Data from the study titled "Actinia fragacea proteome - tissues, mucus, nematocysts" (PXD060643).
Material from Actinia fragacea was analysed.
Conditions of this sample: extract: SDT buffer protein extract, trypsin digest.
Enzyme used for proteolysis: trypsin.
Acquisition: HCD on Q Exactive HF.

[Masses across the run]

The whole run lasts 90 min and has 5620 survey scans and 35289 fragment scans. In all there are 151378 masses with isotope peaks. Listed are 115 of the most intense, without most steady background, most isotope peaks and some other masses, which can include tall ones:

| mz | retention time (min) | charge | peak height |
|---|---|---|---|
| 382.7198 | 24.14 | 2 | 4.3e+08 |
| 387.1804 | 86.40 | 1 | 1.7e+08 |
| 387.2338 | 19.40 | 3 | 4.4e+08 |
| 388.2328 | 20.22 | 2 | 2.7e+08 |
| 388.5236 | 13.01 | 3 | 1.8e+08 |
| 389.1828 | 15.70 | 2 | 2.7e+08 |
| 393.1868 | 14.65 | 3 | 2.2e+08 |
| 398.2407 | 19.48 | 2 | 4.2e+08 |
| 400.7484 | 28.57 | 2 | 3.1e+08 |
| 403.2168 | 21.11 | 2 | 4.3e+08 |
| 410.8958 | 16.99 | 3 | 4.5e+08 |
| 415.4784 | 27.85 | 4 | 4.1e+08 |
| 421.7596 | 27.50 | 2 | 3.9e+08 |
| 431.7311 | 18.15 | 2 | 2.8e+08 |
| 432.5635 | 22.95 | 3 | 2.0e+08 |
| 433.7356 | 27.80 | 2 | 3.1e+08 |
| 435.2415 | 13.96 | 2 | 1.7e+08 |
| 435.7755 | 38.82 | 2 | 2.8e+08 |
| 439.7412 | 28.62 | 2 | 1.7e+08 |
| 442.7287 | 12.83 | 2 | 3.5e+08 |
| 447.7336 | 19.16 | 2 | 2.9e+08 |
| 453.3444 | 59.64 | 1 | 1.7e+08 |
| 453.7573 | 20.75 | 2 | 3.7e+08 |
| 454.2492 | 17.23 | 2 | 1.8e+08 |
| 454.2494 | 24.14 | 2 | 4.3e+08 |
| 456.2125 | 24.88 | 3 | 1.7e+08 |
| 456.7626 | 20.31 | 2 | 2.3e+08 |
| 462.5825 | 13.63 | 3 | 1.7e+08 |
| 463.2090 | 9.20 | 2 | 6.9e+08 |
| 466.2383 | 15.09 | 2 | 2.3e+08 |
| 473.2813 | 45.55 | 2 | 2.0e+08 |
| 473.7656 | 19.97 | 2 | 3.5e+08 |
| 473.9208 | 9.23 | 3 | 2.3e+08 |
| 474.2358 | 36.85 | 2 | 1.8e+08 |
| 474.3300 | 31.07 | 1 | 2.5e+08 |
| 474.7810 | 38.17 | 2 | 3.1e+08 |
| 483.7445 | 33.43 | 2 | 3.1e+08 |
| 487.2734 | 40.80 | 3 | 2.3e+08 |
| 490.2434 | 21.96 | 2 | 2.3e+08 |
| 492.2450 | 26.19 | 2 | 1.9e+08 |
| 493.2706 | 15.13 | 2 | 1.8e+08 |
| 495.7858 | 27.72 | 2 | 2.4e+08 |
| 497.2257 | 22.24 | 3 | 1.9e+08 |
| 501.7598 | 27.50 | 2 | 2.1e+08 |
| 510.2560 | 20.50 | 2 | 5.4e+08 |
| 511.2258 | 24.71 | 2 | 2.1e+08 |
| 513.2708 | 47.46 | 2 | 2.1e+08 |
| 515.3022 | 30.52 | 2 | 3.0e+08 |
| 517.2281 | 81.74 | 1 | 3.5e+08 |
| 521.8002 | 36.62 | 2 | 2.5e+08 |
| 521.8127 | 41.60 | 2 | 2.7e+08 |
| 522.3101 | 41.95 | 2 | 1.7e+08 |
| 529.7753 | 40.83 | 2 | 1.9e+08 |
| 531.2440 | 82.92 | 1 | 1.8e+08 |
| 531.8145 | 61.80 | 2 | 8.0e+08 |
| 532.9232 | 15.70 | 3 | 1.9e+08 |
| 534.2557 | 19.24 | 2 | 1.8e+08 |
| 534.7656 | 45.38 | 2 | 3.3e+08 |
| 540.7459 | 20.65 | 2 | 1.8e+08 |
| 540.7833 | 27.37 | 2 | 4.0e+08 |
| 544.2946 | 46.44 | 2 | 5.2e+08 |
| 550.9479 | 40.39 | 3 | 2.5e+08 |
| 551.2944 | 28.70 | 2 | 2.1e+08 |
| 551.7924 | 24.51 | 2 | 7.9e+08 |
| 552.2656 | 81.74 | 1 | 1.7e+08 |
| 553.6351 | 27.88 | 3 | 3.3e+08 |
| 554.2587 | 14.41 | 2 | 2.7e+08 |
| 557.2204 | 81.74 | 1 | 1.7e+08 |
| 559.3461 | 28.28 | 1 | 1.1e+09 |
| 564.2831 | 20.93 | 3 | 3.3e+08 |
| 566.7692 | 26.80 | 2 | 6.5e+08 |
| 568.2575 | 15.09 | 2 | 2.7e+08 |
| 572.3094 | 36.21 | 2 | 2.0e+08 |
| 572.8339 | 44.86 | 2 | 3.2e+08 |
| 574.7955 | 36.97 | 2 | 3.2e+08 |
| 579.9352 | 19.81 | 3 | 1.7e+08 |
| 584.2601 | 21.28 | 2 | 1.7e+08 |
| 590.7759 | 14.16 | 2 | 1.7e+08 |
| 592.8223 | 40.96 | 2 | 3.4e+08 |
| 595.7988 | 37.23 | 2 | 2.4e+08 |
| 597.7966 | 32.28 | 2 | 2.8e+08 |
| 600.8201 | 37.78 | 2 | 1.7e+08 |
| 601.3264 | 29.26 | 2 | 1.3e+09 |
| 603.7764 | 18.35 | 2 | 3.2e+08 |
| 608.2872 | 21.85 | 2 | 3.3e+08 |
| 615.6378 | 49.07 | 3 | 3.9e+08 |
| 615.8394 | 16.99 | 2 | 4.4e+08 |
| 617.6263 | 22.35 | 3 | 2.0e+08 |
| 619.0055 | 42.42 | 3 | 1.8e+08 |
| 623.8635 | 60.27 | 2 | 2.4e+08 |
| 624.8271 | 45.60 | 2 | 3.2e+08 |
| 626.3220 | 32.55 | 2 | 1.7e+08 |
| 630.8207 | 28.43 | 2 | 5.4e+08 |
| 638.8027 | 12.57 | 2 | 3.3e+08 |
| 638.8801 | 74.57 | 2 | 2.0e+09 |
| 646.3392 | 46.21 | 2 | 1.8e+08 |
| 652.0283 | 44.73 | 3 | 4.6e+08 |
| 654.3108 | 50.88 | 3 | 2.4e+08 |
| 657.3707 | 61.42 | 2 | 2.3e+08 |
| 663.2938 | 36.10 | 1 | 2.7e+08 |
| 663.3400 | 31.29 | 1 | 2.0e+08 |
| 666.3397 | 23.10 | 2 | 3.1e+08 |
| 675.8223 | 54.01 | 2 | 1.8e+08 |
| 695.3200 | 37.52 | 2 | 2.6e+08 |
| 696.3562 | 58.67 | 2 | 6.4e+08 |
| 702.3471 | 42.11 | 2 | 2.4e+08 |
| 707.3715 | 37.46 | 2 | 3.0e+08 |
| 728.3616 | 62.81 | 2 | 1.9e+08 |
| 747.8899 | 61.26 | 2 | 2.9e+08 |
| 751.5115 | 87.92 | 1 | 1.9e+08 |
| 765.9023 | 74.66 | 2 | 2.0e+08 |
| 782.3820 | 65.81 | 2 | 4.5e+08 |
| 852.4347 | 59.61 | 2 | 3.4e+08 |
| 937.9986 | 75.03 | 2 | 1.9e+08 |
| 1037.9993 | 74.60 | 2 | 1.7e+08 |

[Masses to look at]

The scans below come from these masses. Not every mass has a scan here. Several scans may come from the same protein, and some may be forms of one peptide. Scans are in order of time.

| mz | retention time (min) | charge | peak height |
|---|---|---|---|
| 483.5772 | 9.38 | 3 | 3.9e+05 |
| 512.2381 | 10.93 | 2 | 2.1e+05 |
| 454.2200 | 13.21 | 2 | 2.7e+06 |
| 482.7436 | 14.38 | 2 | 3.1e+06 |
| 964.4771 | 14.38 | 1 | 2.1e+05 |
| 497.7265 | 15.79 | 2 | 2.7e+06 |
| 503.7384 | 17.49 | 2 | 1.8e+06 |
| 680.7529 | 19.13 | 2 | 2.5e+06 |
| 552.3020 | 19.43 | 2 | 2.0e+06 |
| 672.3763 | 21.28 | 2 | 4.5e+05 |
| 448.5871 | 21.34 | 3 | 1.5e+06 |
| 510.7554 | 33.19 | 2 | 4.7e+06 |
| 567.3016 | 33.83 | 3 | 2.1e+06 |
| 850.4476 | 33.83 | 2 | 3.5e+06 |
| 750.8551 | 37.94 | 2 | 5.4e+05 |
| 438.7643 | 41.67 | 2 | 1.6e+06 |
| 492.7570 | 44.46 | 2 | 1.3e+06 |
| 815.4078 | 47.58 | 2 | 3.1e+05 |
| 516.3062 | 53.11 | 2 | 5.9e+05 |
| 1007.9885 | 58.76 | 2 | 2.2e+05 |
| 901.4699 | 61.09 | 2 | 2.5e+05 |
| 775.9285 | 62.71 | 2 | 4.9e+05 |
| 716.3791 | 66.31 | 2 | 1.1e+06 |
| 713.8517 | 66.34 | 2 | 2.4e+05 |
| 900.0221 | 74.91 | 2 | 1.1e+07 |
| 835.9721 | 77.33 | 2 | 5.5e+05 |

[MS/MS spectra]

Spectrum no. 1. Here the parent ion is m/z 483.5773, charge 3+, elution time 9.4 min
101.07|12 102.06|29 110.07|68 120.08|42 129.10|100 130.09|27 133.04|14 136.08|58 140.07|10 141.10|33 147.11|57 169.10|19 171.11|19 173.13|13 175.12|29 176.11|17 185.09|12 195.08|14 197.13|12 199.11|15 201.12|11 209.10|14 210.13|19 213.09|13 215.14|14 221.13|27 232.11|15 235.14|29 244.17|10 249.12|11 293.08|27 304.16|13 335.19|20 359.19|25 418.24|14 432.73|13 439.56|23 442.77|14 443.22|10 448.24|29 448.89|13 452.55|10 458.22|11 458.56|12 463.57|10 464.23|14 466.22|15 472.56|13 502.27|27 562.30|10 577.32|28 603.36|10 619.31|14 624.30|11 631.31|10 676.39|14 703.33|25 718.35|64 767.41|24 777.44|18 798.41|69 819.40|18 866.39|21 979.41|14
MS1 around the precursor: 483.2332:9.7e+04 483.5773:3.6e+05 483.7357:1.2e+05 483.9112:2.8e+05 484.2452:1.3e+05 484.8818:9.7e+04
Interpretation: NPDAHHTVLESTK (0.99)
Annotated peaks:
ion	m/z
imm. E	102.06
imm. H	110.07
y1-H2O	129.10
y1-NH3	130.09
y1	147.11
b2-NH3	195.08
y3	335.19
y4	464.23
y5	577.32
y11++	619.31
y6	676.39
y7	777.44
Likely co-fragmented peptide: FTSEGAAQR, charge 2, m/z 483.74; its peaks: y1 175.12, b2 249.12, y5 502.27, y6 631.31, y7 718.35, y8 819.40

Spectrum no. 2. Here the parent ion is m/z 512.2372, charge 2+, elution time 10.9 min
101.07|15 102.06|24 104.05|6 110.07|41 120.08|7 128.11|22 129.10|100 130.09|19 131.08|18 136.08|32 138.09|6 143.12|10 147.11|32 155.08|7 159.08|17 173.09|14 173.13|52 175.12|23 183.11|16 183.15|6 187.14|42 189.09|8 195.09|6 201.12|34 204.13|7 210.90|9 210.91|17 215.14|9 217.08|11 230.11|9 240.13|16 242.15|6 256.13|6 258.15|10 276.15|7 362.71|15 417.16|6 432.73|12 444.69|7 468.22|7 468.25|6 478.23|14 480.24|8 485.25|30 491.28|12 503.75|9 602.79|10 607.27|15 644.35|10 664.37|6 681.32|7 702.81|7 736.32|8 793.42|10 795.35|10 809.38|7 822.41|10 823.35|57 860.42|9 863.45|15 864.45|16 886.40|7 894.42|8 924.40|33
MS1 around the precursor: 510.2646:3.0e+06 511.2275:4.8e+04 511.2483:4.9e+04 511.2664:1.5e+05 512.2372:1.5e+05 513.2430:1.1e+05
Interpretation: VTSEEAMEK (0.99)
Annotated peaks:
ion	m/z
imm. E	102.06
imm. M	104.05
y1-H2O	129.10
y1-NH3	130.09
y1	147.11
a2	173.13
b2-H2O	183.11
b2	201.12
y2-H2O	258.15
y2	276.15
internal SEEA	417.16
y4	478.23
y5	607.27
y6	736.32
y7	823.35
y8	924.40

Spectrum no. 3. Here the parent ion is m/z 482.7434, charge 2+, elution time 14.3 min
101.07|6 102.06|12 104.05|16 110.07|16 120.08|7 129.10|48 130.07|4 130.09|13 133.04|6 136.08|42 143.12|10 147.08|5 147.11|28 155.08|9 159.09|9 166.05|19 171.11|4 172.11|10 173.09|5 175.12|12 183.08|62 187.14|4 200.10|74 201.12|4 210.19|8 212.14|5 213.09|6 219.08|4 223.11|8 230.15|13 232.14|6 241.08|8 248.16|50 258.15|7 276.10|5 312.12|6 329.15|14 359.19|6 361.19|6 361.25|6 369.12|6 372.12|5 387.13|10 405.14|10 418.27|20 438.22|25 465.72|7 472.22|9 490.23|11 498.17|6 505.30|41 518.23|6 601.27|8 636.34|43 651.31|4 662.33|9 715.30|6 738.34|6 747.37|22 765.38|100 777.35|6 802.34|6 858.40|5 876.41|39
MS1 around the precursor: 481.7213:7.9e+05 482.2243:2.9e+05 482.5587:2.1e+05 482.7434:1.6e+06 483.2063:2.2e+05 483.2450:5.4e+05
Interpretation: AQEMSGITK (0.99)
Annotated peaks:
ion	m/z
imm. Q	101.07
imm. E	102.06
imm. M	104.05
y1-H2O	129.10
y1-NH3	130.09
internal GI-CO	143.12
y1	147.11
internal GI	171.11
a2	172.11
b2-NH3	183.08
b2	200.10
y4-NH3++	201.12
internal MS	219.08
y2-H2O	230.15
y2	248.16
internal SGI	258.15
internal MSG	276.10
b3-NH3	312.12
b3	329.15
internal SGIT	359.19
y3	361.25
internal EMSG	405.14
y4	418.27
y8-H2O++	438.22
y5	505.30
y6	636.34
y7-H2O	747.37
y7	765.38
y8-NH3	876.41

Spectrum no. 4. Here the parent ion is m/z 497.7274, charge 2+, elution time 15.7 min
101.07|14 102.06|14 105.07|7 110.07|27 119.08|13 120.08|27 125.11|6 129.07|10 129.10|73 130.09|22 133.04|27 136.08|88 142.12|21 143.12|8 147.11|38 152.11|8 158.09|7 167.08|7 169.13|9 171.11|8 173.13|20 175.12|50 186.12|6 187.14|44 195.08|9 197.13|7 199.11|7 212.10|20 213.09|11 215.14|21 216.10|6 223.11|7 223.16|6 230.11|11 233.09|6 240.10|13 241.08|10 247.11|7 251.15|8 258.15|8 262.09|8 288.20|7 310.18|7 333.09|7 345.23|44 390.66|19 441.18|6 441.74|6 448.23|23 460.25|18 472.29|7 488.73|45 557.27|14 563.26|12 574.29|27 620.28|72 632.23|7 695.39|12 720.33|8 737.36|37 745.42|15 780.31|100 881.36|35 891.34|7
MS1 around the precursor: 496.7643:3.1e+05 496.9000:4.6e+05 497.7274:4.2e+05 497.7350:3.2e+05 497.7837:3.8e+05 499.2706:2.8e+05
Interpretation: LTC(cam)GDC(cam)IR (0.99)
Annotated peaks:
ion	m/z
imm. C(cam)	133.04
y1-NH3	158.09
y1	175.12
a2	187.14
b2-H2O	197.13
b2	215.14
y2	288.20
internal C(cam)GD	333.09
y6++	390.66
y7++	441.18
y3	448.23
y4	563.26
y5	620.28
y6	780.31
y7	881.36

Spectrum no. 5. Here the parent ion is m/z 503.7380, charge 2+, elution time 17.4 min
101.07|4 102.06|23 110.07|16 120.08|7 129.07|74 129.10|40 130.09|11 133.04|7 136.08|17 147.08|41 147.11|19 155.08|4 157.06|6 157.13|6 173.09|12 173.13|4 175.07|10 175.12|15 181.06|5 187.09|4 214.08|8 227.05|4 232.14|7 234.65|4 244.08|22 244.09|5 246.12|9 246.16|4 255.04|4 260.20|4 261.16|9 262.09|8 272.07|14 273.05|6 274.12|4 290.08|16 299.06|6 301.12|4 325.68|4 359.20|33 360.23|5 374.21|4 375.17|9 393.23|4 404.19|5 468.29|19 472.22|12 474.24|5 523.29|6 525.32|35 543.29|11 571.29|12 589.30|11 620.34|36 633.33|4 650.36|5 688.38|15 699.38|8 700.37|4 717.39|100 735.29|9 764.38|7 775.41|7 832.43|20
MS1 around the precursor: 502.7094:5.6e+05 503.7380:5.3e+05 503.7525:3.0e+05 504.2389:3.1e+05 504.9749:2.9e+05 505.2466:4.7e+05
Interpretation: no peptide assigned

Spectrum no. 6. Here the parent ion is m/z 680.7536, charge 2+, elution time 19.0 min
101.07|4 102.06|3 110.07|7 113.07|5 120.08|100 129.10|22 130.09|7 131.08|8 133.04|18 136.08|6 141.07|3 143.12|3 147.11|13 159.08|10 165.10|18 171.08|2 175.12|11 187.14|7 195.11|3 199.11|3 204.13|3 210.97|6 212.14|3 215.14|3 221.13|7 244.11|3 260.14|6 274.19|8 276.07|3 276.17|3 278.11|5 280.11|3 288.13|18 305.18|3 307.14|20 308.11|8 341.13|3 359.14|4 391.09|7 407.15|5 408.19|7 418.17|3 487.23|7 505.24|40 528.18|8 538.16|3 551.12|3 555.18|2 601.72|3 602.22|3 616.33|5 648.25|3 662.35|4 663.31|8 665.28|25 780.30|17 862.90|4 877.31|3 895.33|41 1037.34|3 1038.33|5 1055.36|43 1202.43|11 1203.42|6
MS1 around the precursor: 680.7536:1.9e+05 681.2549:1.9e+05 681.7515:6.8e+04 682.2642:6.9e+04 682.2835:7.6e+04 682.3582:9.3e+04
Interpretation: GTFC(cam)DDC(cam)PTC(cam)K (0.99)
Annotated peaks:
ion	m/z
imm. F	120.08
y1-H2O	129.10
y1-NH3	130.09
a2	131.08
imm. C(cam)	133.04
b2-H2O	141.07
y1	147.11
b2	159.08
internal PT	199.11
internal C(cam)D	276.07
internal FC(cam)-CO	280.11
b3-H2O	288.13
y2	307.14
internal FC(cam)	308.11
internal C(cam)PT-H2O	341.13
internal C(cam)PT	359.14
internal C(cam)DD	391.09
y3	408.19
y4-H2O	487.23
y4	505.24
y8++	528.18
internal FC(cam)DD	538.16
internal C(cam)DDC(cam)	551.12
y9++	601.72
y9++ isotope	602.22
y5-NH3	648.25
y5	665.28
y6	780.30
y7-H2O	877.31
y7	895.33
y8-H2O	1037.34
y8-NH3	1038.33
y8	1055.36
y9	1202.43

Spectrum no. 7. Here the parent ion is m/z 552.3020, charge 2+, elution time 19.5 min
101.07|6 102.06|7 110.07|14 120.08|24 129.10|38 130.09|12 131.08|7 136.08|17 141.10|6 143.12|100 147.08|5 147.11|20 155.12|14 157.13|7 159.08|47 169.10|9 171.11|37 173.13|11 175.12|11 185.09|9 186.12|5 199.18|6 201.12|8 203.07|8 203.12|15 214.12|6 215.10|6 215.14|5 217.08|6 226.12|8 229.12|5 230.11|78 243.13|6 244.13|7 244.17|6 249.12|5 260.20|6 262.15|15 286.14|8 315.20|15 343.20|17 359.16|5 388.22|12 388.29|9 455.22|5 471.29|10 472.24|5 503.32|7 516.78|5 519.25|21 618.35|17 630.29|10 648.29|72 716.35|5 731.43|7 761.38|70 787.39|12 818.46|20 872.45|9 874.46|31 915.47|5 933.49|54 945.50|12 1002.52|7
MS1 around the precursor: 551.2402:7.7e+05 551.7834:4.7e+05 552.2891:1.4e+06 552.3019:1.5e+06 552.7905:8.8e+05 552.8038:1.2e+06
Interpretation: AVDSLDDKIK (0.99)
Annotated peaks:
ion	m/z
y1-H2O	129.10
y1-NH3	130.09
a2	143.12
y1	147.11
b2	171.11
y2	260.20
b3	286.14
internal DDK	359.16
y3	388.29
internal LDDK	472.24
y4	503.32
y9++	516.78
y5	618.35
y6	731.43
y7	818.46
y8-H2O	915.47
y8	933.49

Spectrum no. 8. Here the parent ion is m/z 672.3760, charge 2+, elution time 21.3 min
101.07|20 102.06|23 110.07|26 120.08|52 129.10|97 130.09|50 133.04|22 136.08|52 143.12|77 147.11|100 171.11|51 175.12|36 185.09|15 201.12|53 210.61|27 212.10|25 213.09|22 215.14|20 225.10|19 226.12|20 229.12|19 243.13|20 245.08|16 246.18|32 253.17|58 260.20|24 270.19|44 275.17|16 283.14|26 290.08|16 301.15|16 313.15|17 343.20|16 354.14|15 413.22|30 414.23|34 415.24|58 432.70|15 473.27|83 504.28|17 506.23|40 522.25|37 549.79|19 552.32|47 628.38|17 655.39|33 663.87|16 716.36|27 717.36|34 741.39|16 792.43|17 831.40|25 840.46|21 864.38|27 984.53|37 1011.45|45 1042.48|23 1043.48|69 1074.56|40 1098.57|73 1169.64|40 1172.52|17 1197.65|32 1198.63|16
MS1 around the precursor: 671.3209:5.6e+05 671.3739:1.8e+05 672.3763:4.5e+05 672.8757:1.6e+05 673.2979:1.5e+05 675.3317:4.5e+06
Interpretation: LRPGQPSTFNVK (0.85)
Annotated peaks:
ion	m/z
imm. Q	101.07
imm. F	120.08
y1-H2O	129.10
y1-NH3	130.09
y1	147.11
y2	246.18
b2-NH3	253.17
b2	270.19
internal PGQ	283.14
internal QPS	313.15
y3-NH3	343.20
b10++	549.79
b5	552.32
y7	792.43
b9	984.53
y10	1074.56
b10	1098.57
a11	1169.64
b11	1197.65

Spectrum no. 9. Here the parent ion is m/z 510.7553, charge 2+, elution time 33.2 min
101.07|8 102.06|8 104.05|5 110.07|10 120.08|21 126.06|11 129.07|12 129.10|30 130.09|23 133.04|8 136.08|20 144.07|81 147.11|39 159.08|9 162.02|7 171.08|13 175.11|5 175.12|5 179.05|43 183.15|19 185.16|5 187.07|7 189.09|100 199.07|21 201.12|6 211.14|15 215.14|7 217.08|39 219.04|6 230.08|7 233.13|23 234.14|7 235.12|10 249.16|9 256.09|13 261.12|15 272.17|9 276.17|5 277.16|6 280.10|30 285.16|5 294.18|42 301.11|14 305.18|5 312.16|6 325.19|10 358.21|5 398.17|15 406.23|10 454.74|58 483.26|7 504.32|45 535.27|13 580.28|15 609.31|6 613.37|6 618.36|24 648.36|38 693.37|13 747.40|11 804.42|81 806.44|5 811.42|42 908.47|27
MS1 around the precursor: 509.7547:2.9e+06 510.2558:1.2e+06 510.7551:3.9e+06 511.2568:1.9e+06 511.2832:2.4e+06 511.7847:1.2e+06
Interpretation: DTGENPIFK (0.99)
Annotated peaks:
ion	m/z
imm. E	102.06
imm. F	120.08
y1-H2O	129.10
y1-NH3	130.09
y1	147.11
a2	189.09
b2-H2O	199.07
b2	217.08
b3-H2O	256.09
y2-H2O	276.17
y2-NH3	277.16
y2	294.18
internal GEN	301.11
internal NPI	325.19
internal PIF	358.21
internal GENP	398.17
y4	504.32
y5	618.36
y6	747.40
y7	804.42

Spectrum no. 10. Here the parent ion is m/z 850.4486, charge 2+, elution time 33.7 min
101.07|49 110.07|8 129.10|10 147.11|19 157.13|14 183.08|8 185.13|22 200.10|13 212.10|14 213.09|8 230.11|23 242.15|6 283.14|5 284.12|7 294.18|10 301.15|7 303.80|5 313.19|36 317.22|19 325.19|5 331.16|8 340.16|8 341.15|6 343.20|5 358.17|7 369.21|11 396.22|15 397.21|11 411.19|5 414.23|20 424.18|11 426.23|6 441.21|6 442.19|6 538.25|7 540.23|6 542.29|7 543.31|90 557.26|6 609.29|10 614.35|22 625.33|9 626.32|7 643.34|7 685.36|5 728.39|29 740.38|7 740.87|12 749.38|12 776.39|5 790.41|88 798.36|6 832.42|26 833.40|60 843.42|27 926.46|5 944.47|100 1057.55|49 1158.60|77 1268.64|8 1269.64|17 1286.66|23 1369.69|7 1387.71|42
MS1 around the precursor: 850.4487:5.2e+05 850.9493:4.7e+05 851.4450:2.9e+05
Interpretation: IAQTQTITDNAPEGIK (0.99)
Annotated peaks:
ion	m/z
imm. Q	101.07
y1-H2O	129.10
y1	147.11
a2	157.13
b2	185.13
internal AQ	200.10
internal QT-H2O	212.10
internal QT	230.11
internal NAP	283.14
internal PEG	284.12
internal AQT	301.15
b3	313.19
y3	317.22
internal QTI-H2O	325.19
internal TQT	331.16
internal QTQ-H2O	340.16
internal QTI	343.20
internal QTQ	358.17
b4-H2O	396.22
b4-NH3	397.21
b4	414.23
b5	542.29
y5	543.31
y6	614.35
b6-H2O	625.33
b6-NH3	626.32
b6	643.34
y13-H2O++	685.36
y7	728.39
y14-H2O++	749.38
y8	843.42
y9-H2O	926.46
y9	944.47
y10	1057.55
y11	1158.60
y12-H2O	1268.64
y12-NH3	1269.64
y12	1286.66
y13-H2O	1369.69
y13	1387.71

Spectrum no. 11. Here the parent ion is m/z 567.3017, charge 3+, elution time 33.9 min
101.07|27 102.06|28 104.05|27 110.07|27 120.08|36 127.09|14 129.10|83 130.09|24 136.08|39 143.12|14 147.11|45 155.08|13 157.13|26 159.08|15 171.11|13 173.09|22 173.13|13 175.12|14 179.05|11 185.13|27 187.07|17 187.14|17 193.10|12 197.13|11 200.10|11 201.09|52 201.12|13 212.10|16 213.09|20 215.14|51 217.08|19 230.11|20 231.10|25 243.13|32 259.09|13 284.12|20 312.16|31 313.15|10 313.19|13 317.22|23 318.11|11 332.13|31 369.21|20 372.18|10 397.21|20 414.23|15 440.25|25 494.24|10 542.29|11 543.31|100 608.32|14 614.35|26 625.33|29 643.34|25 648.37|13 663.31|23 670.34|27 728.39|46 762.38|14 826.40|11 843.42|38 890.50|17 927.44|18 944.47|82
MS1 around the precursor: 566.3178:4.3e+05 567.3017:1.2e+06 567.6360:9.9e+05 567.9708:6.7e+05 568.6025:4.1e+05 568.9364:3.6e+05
Same neutral mass as scan 10, at another charge and at about the same time. The peaks in common include that scan's b6, y1, y3, y5, y6, y7, y8 and y9.
Interpretation: IAQTQTITDNAPEGIK (0.99)
Annotated peaks:
ion	m/z
imm. Q	101.07
imm. E	102.06
y1-H2O	129.10
y1-NH3	130.09
y1	147.11
a2	157.13
b2	185.13
internal PEG	284.12
b3	313.19
y3	317.22
b4-NH3	397.21
b4	414.23
b5	542.29
y5	543.31
y6	614.35
b6-H2O	625.33
b6	643.34
y7	728.39
y8-NH3	826.40
y8	843.42
y9-NH3	927.44
y9	944.47

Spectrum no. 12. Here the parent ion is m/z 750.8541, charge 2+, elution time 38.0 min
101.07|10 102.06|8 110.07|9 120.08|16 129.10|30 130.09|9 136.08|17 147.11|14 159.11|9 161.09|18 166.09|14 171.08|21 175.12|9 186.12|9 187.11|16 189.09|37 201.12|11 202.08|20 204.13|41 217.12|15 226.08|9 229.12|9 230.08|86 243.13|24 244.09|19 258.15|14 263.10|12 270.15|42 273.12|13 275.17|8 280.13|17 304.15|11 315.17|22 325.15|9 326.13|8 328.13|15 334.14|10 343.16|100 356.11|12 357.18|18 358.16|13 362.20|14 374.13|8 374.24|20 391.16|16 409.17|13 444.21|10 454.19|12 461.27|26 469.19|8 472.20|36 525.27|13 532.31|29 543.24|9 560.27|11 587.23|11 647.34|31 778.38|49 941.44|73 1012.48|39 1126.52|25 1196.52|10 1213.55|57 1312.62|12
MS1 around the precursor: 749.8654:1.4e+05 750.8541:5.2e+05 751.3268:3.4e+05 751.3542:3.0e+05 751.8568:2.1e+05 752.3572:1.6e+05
Interpretation: TSVSNAYMDASGIGK (0.99)
Annotated peaks:
ion	m/z
y1-H2O	129.10
y1-NH3	130.09
imm. Y	136.08
y1	147.11
a2	161.09
b2-H2O	171.08
y2-H2O	186.12
y2-NH3	187.11
b2	189.09
internal SN	202.08
y2	204.13
internal SGI	258.15
b3-H2O	270.15
internal SNA	273.12
y7-H2O++	315.17
b4-H2O	357.18
y4	374.24
y5	461.27
b5-NH3	472.20
y6	532.31
b6-NH3	543.24
b6	560.27
y7	647.34
y8	778.38
y9	941.44
y10	1012.48
y11	1126.52
y12-NH3	1196.52
y12	1213.55
y13	1312.62

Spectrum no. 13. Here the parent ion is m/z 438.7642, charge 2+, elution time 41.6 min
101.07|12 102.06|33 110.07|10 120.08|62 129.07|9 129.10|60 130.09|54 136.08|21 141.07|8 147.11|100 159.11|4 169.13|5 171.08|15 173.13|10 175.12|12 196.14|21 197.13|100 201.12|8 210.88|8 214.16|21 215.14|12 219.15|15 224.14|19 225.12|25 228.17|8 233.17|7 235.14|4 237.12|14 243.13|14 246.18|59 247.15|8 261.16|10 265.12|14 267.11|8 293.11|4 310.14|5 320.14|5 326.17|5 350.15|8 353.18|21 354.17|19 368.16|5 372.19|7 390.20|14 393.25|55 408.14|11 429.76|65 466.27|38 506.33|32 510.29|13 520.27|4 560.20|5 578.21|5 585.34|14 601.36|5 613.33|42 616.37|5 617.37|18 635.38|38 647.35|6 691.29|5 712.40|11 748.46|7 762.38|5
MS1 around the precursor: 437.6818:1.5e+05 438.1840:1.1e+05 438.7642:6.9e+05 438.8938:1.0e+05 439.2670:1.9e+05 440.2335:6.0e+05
Interpretation: QLEIFVK (0.99)
Annotated peaks:
ion	m/z
a1	101.07
imm. E	102.06
imm. F	120.08
y1-H2O	129.10
y1-NH3	130.09
y1	147.11
a2	214.16
internal LE-CO	215.14
internal FV-CO	219.15
b2-H2O	224.14
b2-NH3	225.12
y2-H2O	228.17
internal IF-CO	233.17
internal LE	243.13
y2	246.18
internal FV	247.15
internal IF	261.16
b3-H2O	353.18
b3-NH3	354.17
internal EIF-H2O	372.19
internal EIF	390.20
y3	393.25
prec-H2O++	429.76
b4-H2O	466.27
y4	506.33
b5-H2O	613.33
y5-H2O	617.37
y5	635.38
b6-H2O	712.40
y6	748.46

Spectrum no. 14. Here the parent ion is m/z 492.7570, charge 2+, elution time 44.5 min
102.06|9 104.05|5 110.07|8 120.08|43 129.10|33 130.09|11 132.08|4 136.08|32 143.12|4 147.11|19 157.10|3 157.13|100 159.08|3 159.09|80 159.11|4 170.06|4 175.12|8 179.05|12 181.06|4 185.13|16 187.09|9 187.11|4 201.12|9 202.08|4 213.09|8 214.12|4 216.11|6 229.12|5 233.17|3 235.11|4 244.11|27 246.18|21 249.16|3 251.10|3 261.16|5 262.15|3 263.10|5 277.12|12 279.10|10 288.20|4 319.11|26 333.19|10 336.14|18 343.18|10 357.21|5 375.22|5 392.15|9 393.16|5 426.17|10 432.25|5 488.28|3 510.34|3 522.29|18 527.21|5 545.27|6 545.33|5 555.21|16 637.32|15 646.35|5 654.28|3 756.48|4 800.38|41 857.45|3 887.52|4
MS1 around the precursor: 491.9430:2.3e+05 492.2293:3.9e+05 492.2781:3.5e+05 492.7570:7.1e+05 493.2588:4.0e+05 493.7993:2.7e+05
Interpretation: AIYDFEVK (0.99)
Annotated peaks:
ion	m/z
imm. E	102.06
imm. F	120.08
y1-H2O	129.10
y1-NH3	130.09
imm. Y	136.08
y1	147.11
a2	157.13
b2	185.13
internal EV-CO	201.12
internal EV	229.12
internal DF-CO	235.11
y2	246.18
internal YD-CO	251.10
internal DF	263.10
internal FE	277.12
internal YD	279.10
y3-H2O	357.21
y3	375.22
internal DFE	392.15
internal YDF	426.17
y4	522.29
internal YDFE	555.21
y5	637.32
y6	800.38

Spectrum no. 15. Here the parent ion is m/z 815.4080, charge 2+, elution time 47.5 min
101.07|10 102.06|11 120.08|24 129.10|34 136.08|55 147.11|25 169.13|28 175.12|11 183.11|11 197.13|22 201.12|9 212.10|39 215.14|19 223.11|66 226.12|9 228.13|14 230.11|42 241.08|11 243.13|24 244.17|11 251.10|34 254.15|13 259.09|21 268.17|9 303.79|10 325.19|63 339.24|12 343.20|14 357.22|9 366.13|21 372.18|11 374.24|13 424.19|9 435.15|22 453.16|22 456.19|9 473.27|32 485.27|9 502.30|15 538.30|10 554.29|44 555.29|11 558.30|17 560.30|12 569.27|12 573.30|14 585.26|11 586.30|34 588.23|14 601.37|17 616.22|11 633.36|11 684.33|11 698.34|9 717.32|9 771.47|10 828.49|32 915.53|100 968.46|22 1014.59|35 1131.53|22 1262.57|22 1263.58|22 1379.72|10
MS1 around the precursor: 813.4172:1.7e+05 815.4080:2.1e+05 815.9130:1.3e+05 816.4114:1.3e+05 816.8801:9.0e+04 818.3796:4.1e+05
Interpretation: SYSDYVSGGIVQQVK (0.98)
Annotated peaks:
ion	m/z
imm. Q	101.07
y1-H2O	129.10
imm. Y	136.08
y1	147.11
a2	223.11
internal GGI	228.13
b2	251.10
y3-NH3	357.22
internal YSD	366.13
y3	374.24
b4-H2O	435.15
b4	453.16
y4-NH3	485.27
y4	502.30
a5	588.23
y5	601.37
b5	616.22
y7	771.47
y8	828.49
y9	915.53
y10	1014.59
y13	1379.72

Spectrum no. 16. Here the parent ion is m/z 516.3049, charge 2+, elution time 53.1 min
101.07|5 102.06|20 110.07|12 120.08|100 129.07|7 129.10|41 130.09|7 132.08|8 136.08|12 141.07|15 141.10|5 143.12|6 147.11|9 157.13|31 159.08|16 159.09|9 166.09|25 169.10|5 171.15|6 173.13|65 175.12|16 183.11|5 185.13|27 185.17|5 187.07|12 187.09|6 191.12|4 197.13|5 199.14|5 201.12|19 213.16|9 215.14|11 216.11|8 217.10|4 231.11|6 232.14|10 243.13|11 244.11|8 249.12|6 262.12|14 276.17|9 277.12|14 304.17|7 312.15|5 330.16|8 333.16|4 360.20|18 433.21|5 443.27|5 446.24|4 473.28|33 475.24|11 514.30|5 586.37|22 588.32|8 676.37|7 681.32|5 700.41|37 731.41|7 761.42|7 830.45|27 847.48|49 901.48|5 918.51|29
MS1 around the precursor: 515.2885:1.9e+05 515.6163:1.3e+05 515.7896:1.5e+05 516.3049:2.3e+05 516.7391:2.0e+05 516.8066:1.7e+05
Interpretation: IAFNLLQGR (0.99)
Annotated peaks:
ion	m/z
imm. Q	101.07
imm. F	120.08
a2	157.13
y1	175.12
b2	185.13
y2	232.14
internal FN	262.12
internal AFN	333.16
y3	360.20
b4	446.24
y4	473.28
y5	586.37
y6	700.41
y7-NH3	830.45
y7	847.48
y8-NH3	901.48
y8	918.51

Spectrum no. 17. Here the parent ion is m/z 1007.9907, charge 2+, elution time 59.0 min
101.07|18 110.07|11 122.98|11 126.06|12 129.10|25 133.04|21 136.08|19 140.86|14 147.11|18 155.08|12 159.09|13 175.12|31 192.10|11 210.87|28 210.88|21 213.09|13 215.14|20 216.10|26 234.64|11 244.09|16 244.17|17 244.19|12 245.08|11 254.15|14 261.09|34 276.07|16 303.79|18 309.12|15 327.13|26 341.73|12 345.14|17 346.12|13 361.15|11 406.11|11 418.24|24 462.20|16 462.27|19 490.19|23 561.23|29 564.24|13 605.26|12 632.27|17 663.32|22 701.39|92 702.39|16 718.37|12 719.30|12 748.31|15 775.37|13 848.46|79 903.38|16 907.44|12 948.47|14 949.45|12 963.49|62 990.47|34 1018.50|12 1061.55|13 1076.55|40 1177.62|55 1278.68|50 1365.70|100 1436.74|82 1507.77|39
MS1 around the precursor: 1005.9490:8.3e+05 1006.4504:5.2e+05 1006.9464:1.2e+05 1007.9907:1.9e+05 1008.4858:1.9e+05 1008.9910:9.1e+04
Interpretation: EGGTYAASTTLDFPSVGSVR (0.99)
Annotated peaks:
ion	m/z
imm. Y	136.08
y1	175.12
internal TL	215.14
a3	216.10
b3	244.09
b4-H2O	327.13
b4	345.14
y4	418.24
b5-H2O	490.19
b6-H2O	561.23
b7-H2O	632.27
y7	701.39
b8-H2O	719.30
y8	848.46
y9	963.49
y11	1177.62
y12	1278.68
y13	1365.70
y14	1436.74
y15	1507.77

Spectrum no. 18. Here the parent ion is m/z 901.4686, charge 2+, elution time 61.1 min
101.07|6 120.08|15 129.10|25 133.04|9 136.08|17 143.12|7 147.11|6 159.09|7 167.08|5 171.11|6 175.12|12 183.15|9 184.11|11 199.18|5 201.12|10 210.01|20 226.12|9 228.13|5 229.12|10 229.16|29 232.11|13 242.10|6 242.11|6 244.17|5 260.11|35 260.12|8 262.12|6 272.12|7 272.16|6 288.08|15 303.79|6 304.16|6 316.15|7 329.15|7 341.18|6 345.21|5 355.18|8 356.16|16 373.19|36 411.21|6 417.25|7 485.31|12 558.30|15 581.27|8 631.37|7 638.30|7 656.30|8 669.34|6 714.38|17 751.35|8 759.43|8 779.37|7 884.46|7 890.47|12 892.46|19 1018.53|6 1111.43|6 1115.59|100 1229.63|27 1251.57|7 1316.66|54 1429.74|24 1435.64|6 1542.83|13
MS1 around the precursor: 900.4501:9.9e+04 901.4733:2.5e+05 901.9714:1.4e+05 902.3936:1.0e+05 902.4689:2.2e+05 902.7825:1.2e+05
Interpretation: QMLLSNPQMQTLVE(me)R (0.65)
Annotated peaks:
ion	m/z
a1	101.07
y1	175.12
internal LS	201.12
internal PQ	226.12
a2	232.11
b2-H2O	242.10
b2	260.11
b3-H2O	355.18
b3-NH3	356.16
b3	373.19
y3	417.25
y9++	558.30
y5	631.37
b6-H2O	669.34
y6	759.43
y7	890.47
prec-H2O++	892.46
y8	1018.53
y9	1115.59
y10	1229.63
y11	1316.66
y12	1429.74
y13	1542.83

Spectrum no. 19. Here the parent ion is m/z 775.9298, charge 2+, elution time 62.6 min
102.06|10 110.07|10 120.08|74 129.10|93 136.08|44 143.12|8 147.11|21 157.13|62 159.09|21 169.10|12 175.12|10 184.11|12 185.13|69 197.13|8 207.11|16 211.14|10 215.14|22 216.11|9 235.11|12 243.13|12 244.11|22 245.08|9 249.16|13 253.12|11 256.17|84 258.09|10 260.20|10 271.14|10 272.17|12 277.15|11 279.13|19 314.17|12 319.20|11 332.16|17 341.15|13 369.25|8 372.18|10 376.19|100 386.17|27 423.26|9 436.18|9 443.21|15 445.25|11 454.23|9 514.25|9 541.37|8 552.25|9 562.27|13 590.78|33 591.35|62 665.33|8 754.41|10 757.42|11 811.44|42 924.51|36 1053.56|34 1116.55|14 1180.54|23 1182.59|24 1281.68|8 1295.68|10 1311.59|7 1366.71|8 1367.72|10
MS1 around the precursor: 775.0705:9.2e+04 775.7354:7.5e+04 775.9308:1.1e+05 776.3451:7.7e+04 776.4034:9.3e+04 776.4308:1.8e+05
Interpretation: AIAIEEIGYPAYIK (0.99)
Annotated peaks:
ion	m/z
imm. E	102.06
y1-H2O	129.10
imm. Y	136.08
y1	147.11
a2	157.13
b2	185.13
b3	256.17
y2	260.20
internal AIE	314.17
internal YPA	332.16
b4	369.25
internal IEE	372.18
y3	423.26
internal AIEE	443.21
internal PAYI	445.25
y5	591.35
y6	754.41
y7	811.44
y8	924.51
y9	1053.56
y10	1182.59
y11	1295.68
y12	1366.71
y12 isotope	1367.72

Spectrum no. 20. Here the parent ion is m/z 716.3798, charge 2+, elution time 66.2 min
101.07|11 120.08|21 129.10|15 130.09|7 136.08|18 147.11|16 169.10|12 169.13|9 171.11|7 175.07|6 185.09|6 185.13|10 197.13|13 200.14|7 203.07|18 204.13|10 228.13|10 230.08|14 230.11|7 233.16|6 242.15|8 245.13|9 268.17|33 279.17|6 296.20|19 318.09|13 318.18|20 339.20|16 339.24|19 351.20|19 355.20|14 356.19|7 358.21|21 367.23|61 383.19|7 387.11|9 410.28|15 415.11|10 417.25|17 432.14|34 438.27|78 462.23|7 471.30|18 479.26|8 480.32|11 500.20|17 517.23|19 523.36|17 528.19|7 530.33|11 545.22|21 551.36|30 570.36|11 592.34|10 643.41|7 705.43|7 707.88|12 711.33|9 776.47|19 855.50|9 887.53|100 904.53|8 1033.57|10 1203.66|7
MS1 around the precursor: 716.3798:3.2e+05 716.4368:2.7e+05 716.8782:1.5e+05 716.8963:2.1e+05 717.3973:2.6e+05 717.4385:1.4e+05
Interpretation: SDDNIPFLLVGNK (0.99)
Annotated peaks:
ion	m/z
imm. F	120.08
y1-H2O	129.10
y1-NH3	130.09
y1	147.11
a2	175.07
b2	203.07
b3	318.09
y3	318.18
internal IPF	358.21
b4-NH3	415.11
y4	417.25
b4	432.14
internal IPFL	471.30
a5	517.23
b5-NH3	528.19
y5	530.33
b5	545.22
internal PFLLV	570.36
y6	643.41
y8	887.53
Likely co-fragmented peptide: QTGLEQALLQFGK, charge 2, m/z 716.89; its peaks: y2 204.13, b2 230.11, y3 351.20, y4 479.26, y5 592.34, y6 705.43, y7 776.47, y8 904.53, y9 1033.57

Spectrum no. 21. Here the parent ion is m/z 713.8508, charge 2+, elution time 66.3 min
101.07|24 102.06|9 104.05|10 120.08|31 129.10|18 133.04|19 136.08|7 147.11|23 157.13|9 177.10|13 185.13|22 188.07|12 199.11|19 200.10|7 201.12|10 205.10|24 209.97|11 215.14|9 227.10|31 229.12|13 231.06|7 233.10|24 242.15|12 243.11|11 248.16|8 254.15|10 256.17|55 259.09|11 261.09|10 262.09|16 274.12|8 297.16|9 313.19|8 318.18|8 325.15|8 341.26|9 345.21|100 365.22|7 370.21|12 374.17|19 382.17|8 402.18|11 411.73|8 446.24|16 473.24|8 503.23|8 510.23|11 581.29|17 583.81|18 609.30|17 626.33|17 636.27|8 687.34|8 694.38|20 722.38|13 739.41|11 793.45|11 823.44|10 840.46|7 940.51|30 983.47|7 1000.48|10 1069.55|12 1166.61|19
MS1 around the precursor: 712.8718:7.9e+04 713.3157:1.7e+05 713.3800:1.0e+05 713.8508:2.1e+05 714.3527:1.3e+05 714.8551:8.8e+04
Interpretation: MEPEFVITDFAK (0.99)
Annotated peaks:
ion	m/z
imm. E	102.06
imm. M	104.05
imm. F	120.08
y1-H2O	129.10
y1	147.11
y2-NH3	201.12
a2	233.10
b2	261.09
y3	365.22
internal PEF	374.17
internal PEFV	473.24
y5	581.29
y10++	583.81
y6	694.38
y7	793.45
y8	940.51
y9	1069.55
y10	1166.61

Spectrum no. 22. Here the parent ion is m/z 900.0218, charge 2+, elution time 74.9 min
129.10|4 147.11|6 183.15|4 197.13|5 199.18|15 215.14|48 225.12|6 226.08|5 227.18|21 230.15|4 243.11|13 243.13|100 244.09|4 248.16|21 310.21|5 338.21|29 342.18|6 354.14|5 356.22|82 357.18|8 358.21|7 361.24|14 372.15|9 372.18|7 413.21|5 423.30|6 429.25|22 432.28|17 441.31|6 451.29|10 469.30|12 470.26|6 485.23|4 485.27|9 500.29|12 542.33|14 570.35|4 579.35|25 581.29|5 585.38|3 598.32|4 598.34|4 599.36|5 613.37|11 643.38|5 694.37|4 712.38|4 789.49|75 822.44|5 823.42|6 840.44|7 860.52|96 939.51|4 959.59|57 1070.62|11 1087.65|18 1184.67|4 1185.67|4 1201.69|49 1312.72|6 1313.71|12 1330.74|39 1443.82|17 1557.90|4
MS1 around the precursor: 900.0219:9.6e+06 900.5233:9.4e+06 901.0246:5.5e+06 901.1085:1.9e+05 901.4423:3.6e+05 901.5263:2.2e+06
Interpretation: EILLENQVAPIFAITK (0.99)
Annotated peaks:
ion	m/z
y1-H2O	129.10
y1	147.11
internal IL-CO	199.18
a2	215.14
b2-H2O	225.12
internal EN-H2O	226.08
internal IL	227.18
y2-H2O	230.15
b2	243.13
internal EN	244.09
y2	248.16
b3-H2O	338.21
internal NQV	342.18
internal ENQ-H2O	354.14
b3	356.22
internal LEN	357.18
internal PIF	358.21
y3	361.24
internal ENQ	372.15
internal NQVA	413.21
internal APIF	429.25
y4	432.28
a4	441.31
b4-H2O	451.29
b4	469.30
internal LLEN	470.26
internal LENQ	485.23
internal PIFAI	542.33
a5	570.35
y5	579.35
b5	598.34
internal PIFAIT	643.38
b6-H2O	694.37
y7	789.49
b7-H2O	822.44
b7-NH3	823.42
b7	840.44
y8	860.52
b8	939.51
y9	959.59
y10-NH3	1070.62
y10	1087.65
y11-NH3	1184.67
y11-NH3 isotope	1185.67
y11	1201.69
y12-H2O	1312.72
y12-NH3	1313.71
y12	1330.74
y13	1443.82

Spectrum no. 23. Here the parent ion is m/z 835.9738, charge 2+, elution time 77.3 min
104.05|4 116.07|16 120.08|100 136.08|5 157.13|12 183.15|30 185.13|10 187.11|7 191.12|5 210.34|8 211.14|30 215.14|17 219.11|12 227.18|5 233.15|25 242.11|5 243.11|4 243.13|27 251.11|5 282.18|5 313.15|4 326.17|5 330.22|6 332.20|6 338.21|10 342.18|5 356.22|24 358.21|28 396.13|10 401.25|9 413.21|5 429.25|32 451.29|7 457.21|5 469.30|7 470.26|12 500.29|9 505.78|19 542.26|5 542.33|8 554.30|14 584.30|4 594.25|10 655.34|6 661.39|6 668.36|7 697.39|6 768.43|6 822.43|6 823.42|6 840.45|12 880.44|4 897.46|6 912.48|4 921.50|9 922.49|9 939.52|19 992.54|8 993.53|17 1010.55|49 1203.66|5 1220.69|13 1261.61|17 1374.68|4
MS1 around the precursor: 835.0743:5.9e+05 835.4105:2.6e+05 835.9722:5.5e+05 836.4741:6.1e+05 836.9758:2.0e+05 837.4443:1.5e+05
Relative to scan 22, this peptide measures about 128.10 Da lighter. Recurring here: that scan's b2, b3, b4, b7 and b8. Moved by the same mass: that scan's y3 to 233.15 (y2 here), y7 to 661.39 (y6 here).
Interpretation: EILLENQVAPIFAIT (0.99)
Annotated peaks:
ion	m/z
imm. F	120.08
internal AI-CO	157.13
internal PI-CO	183.15
internal AI	185.13
internal FA-CO	191.12
internal PI	211.14
a2	215.14
internal FA	219.11
internal IL	227.18
y2	233.15
internal NQ	243.11
b2	243.13
internal API	282.18
internal IFA	332.20
b3-H2O	338.21
internal NQV	342.18
b3	356.22
internal PIF	358.21
internal NQVA	413.21
internal APIF	429.25
b4-H2O	451.29
b4	469.30
internal LLEN	470.26
internal PIFAI	542.33
y6	661.39
b7-H2O	822.43
b7-NH3	823.42
b7	840.45
b8-H2O	921.50
b8-NH3	922.49
b8	939.52
b9-H2O	992.54
b9-NH3	993.53
b9	1010.55
b11-NH3	1203.66
b11	1220.69

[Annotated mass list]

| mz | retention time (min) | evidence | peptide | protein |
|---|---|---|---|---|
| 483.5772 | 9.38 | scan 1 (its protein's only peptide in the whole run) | NPDAHHTVLESTK | receptor protein-tyrosine kinase (A0A6P8IBQ2) (rests on one peptide) |
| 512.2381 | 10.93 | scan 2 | VTSEEAMEK | small monomeric GTPase (A0A6P8IYQ7) |
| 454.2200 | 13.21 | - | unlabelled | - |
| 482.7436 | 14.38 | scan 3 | AQEMSGITK | Integrin beta (A0A6P8I7I9) |
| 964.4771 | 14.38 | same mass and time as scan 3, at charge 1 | AQEMSGITK | Integrin beta (A0A6P8I7I9) |
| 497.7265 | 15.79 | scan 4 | LTC(cam)GDC(cam)IR | Integrin beta (A0A6P8I7I9) |
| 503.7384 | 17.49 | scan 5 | unlabelled | - |
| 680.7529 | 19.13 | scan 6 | GTFC(cam)DDC(cam)PTC(cam)K | Integrin beta (A0A6P8I7I9) |
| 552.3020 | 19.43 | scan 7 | AVDSLDDKIK | Integrin beta (A0A6P8I7I9) |
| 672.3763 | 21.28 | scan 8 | LRPGQPSTFNVK | Integrin beta (A0A6P8I7I9) |
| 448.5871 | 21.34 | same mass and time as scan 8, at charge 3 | LRPGQPSTFNVK | Integrin beta (A0A6P8I7I9) |
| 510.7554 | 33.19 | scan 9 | DTGENPIFK | Integrin beta (A0A6P8I7I9) |
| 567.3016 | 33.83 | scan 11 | IAQTQTITDNAPEGIK | Integrin beta (A0A6P8I7I9) |
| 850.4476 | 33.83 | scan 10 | IAQTQTITDNAPEGIK | Integrin beta (A0A6P8I7I9) |
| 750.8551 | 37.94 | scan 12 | TSVSNAYMDASGIGK | Voltage-dependent calcium channel subunit alpha-2/delta-1-like (A0A6P8HPB9) |
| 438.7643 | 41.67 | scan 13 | QLEIFVK | Integrin beta (A0A6P8I7I9) |
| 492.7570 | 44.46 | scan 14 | AIYDFEVK | Endothelin-converting enzyme 1-like isoform X2 (A0A6P8IRK7) |
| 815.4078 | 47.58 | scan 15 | SYSDYVSGGIVQQVK | E1 ubiquitin-activating enzyme (A0A6P8HP33) |
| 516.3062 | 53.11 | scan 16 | IAFNLLQGR | Voltage-dependent calcium channel subunit alpha-2/delta-1-like (A0A6P8HPB9) |
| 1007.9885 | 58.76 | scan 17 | EGGTYAASTTLDFPSVGSVR | Integrin beta (A0A6P8I7I9) |
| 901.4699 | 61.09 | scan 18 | QMLLSNPQMQTLVE(me)R (uncertain) | Ubiquilin (A0A6P8IDY6), if the peptide is right |
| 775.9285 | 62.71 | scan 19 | AIAIEEIGYPAYIK | Endothelin-converting enzyme 1-like isoform X2 (A0A6P8IRK7) |
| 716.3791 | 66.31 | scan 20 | SDDNIPFLLVGNK | small monomeric GTPase (A0A6P8IYQ7) |
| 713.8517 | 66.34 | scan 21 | MEPEFVITDFAK | E1 ubiquitin-activating enzyme (A0A6P8HP33) |
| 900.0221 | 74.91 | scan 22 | EILLENQVAPIFAITK | Integrin beta (A0A6P8I7I9) |
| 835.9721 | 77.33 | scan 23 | EILLENQVAPIFAIT | Integrin beta (A0A6P8I7I9) |

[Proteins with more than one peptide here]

- Scans 2 and 20: 2 peptides of small monomeric GTPase (LOC116306705, A0A6P8IYQ7, Actinia tenebrosa). These scans cover residues 113-125 and 134-142 of its 199 residues.
- Scans 3, 4, 6, 7, 8, 9, 10, 11, 13, 17, 22 and 23: 11 peptides of Integrin beta (LOC116296725, A0A6P8I7I9, Actinia tenebrosa). These scans cover residues 32-39, 85-94, 104-115, 151-159, 288-323, 365-380, 633-643, 712-718 and 776-784 of its 798 residues.
- Scans 12 and 16: 2 peptides of Voltage-dependent calcium channel subunit alpha-2/delta-1-like (LOC116291448, A0A6P8HPB9, Actinia tenebrosa). These scans cover residues 345-353 and 814-828 of its 957 residues.
- Scans 14 and 19: 2 peptides of Endothelin-converting enzyme 1-like isoform X2 (LOC116304220, A0A6P8IRK7, Actinia tenebrosa). These scans cover residues 272-279 and 477-490 of its 749 residues.
- Scans 15 and 21: 2 peptides of E1 ubiquitin-activating enzyme (LOC116294644, A0A6P8HP33, Actinia tenebrosa). These scans cover residues 288-302 and 317-328 of its 1063 residues.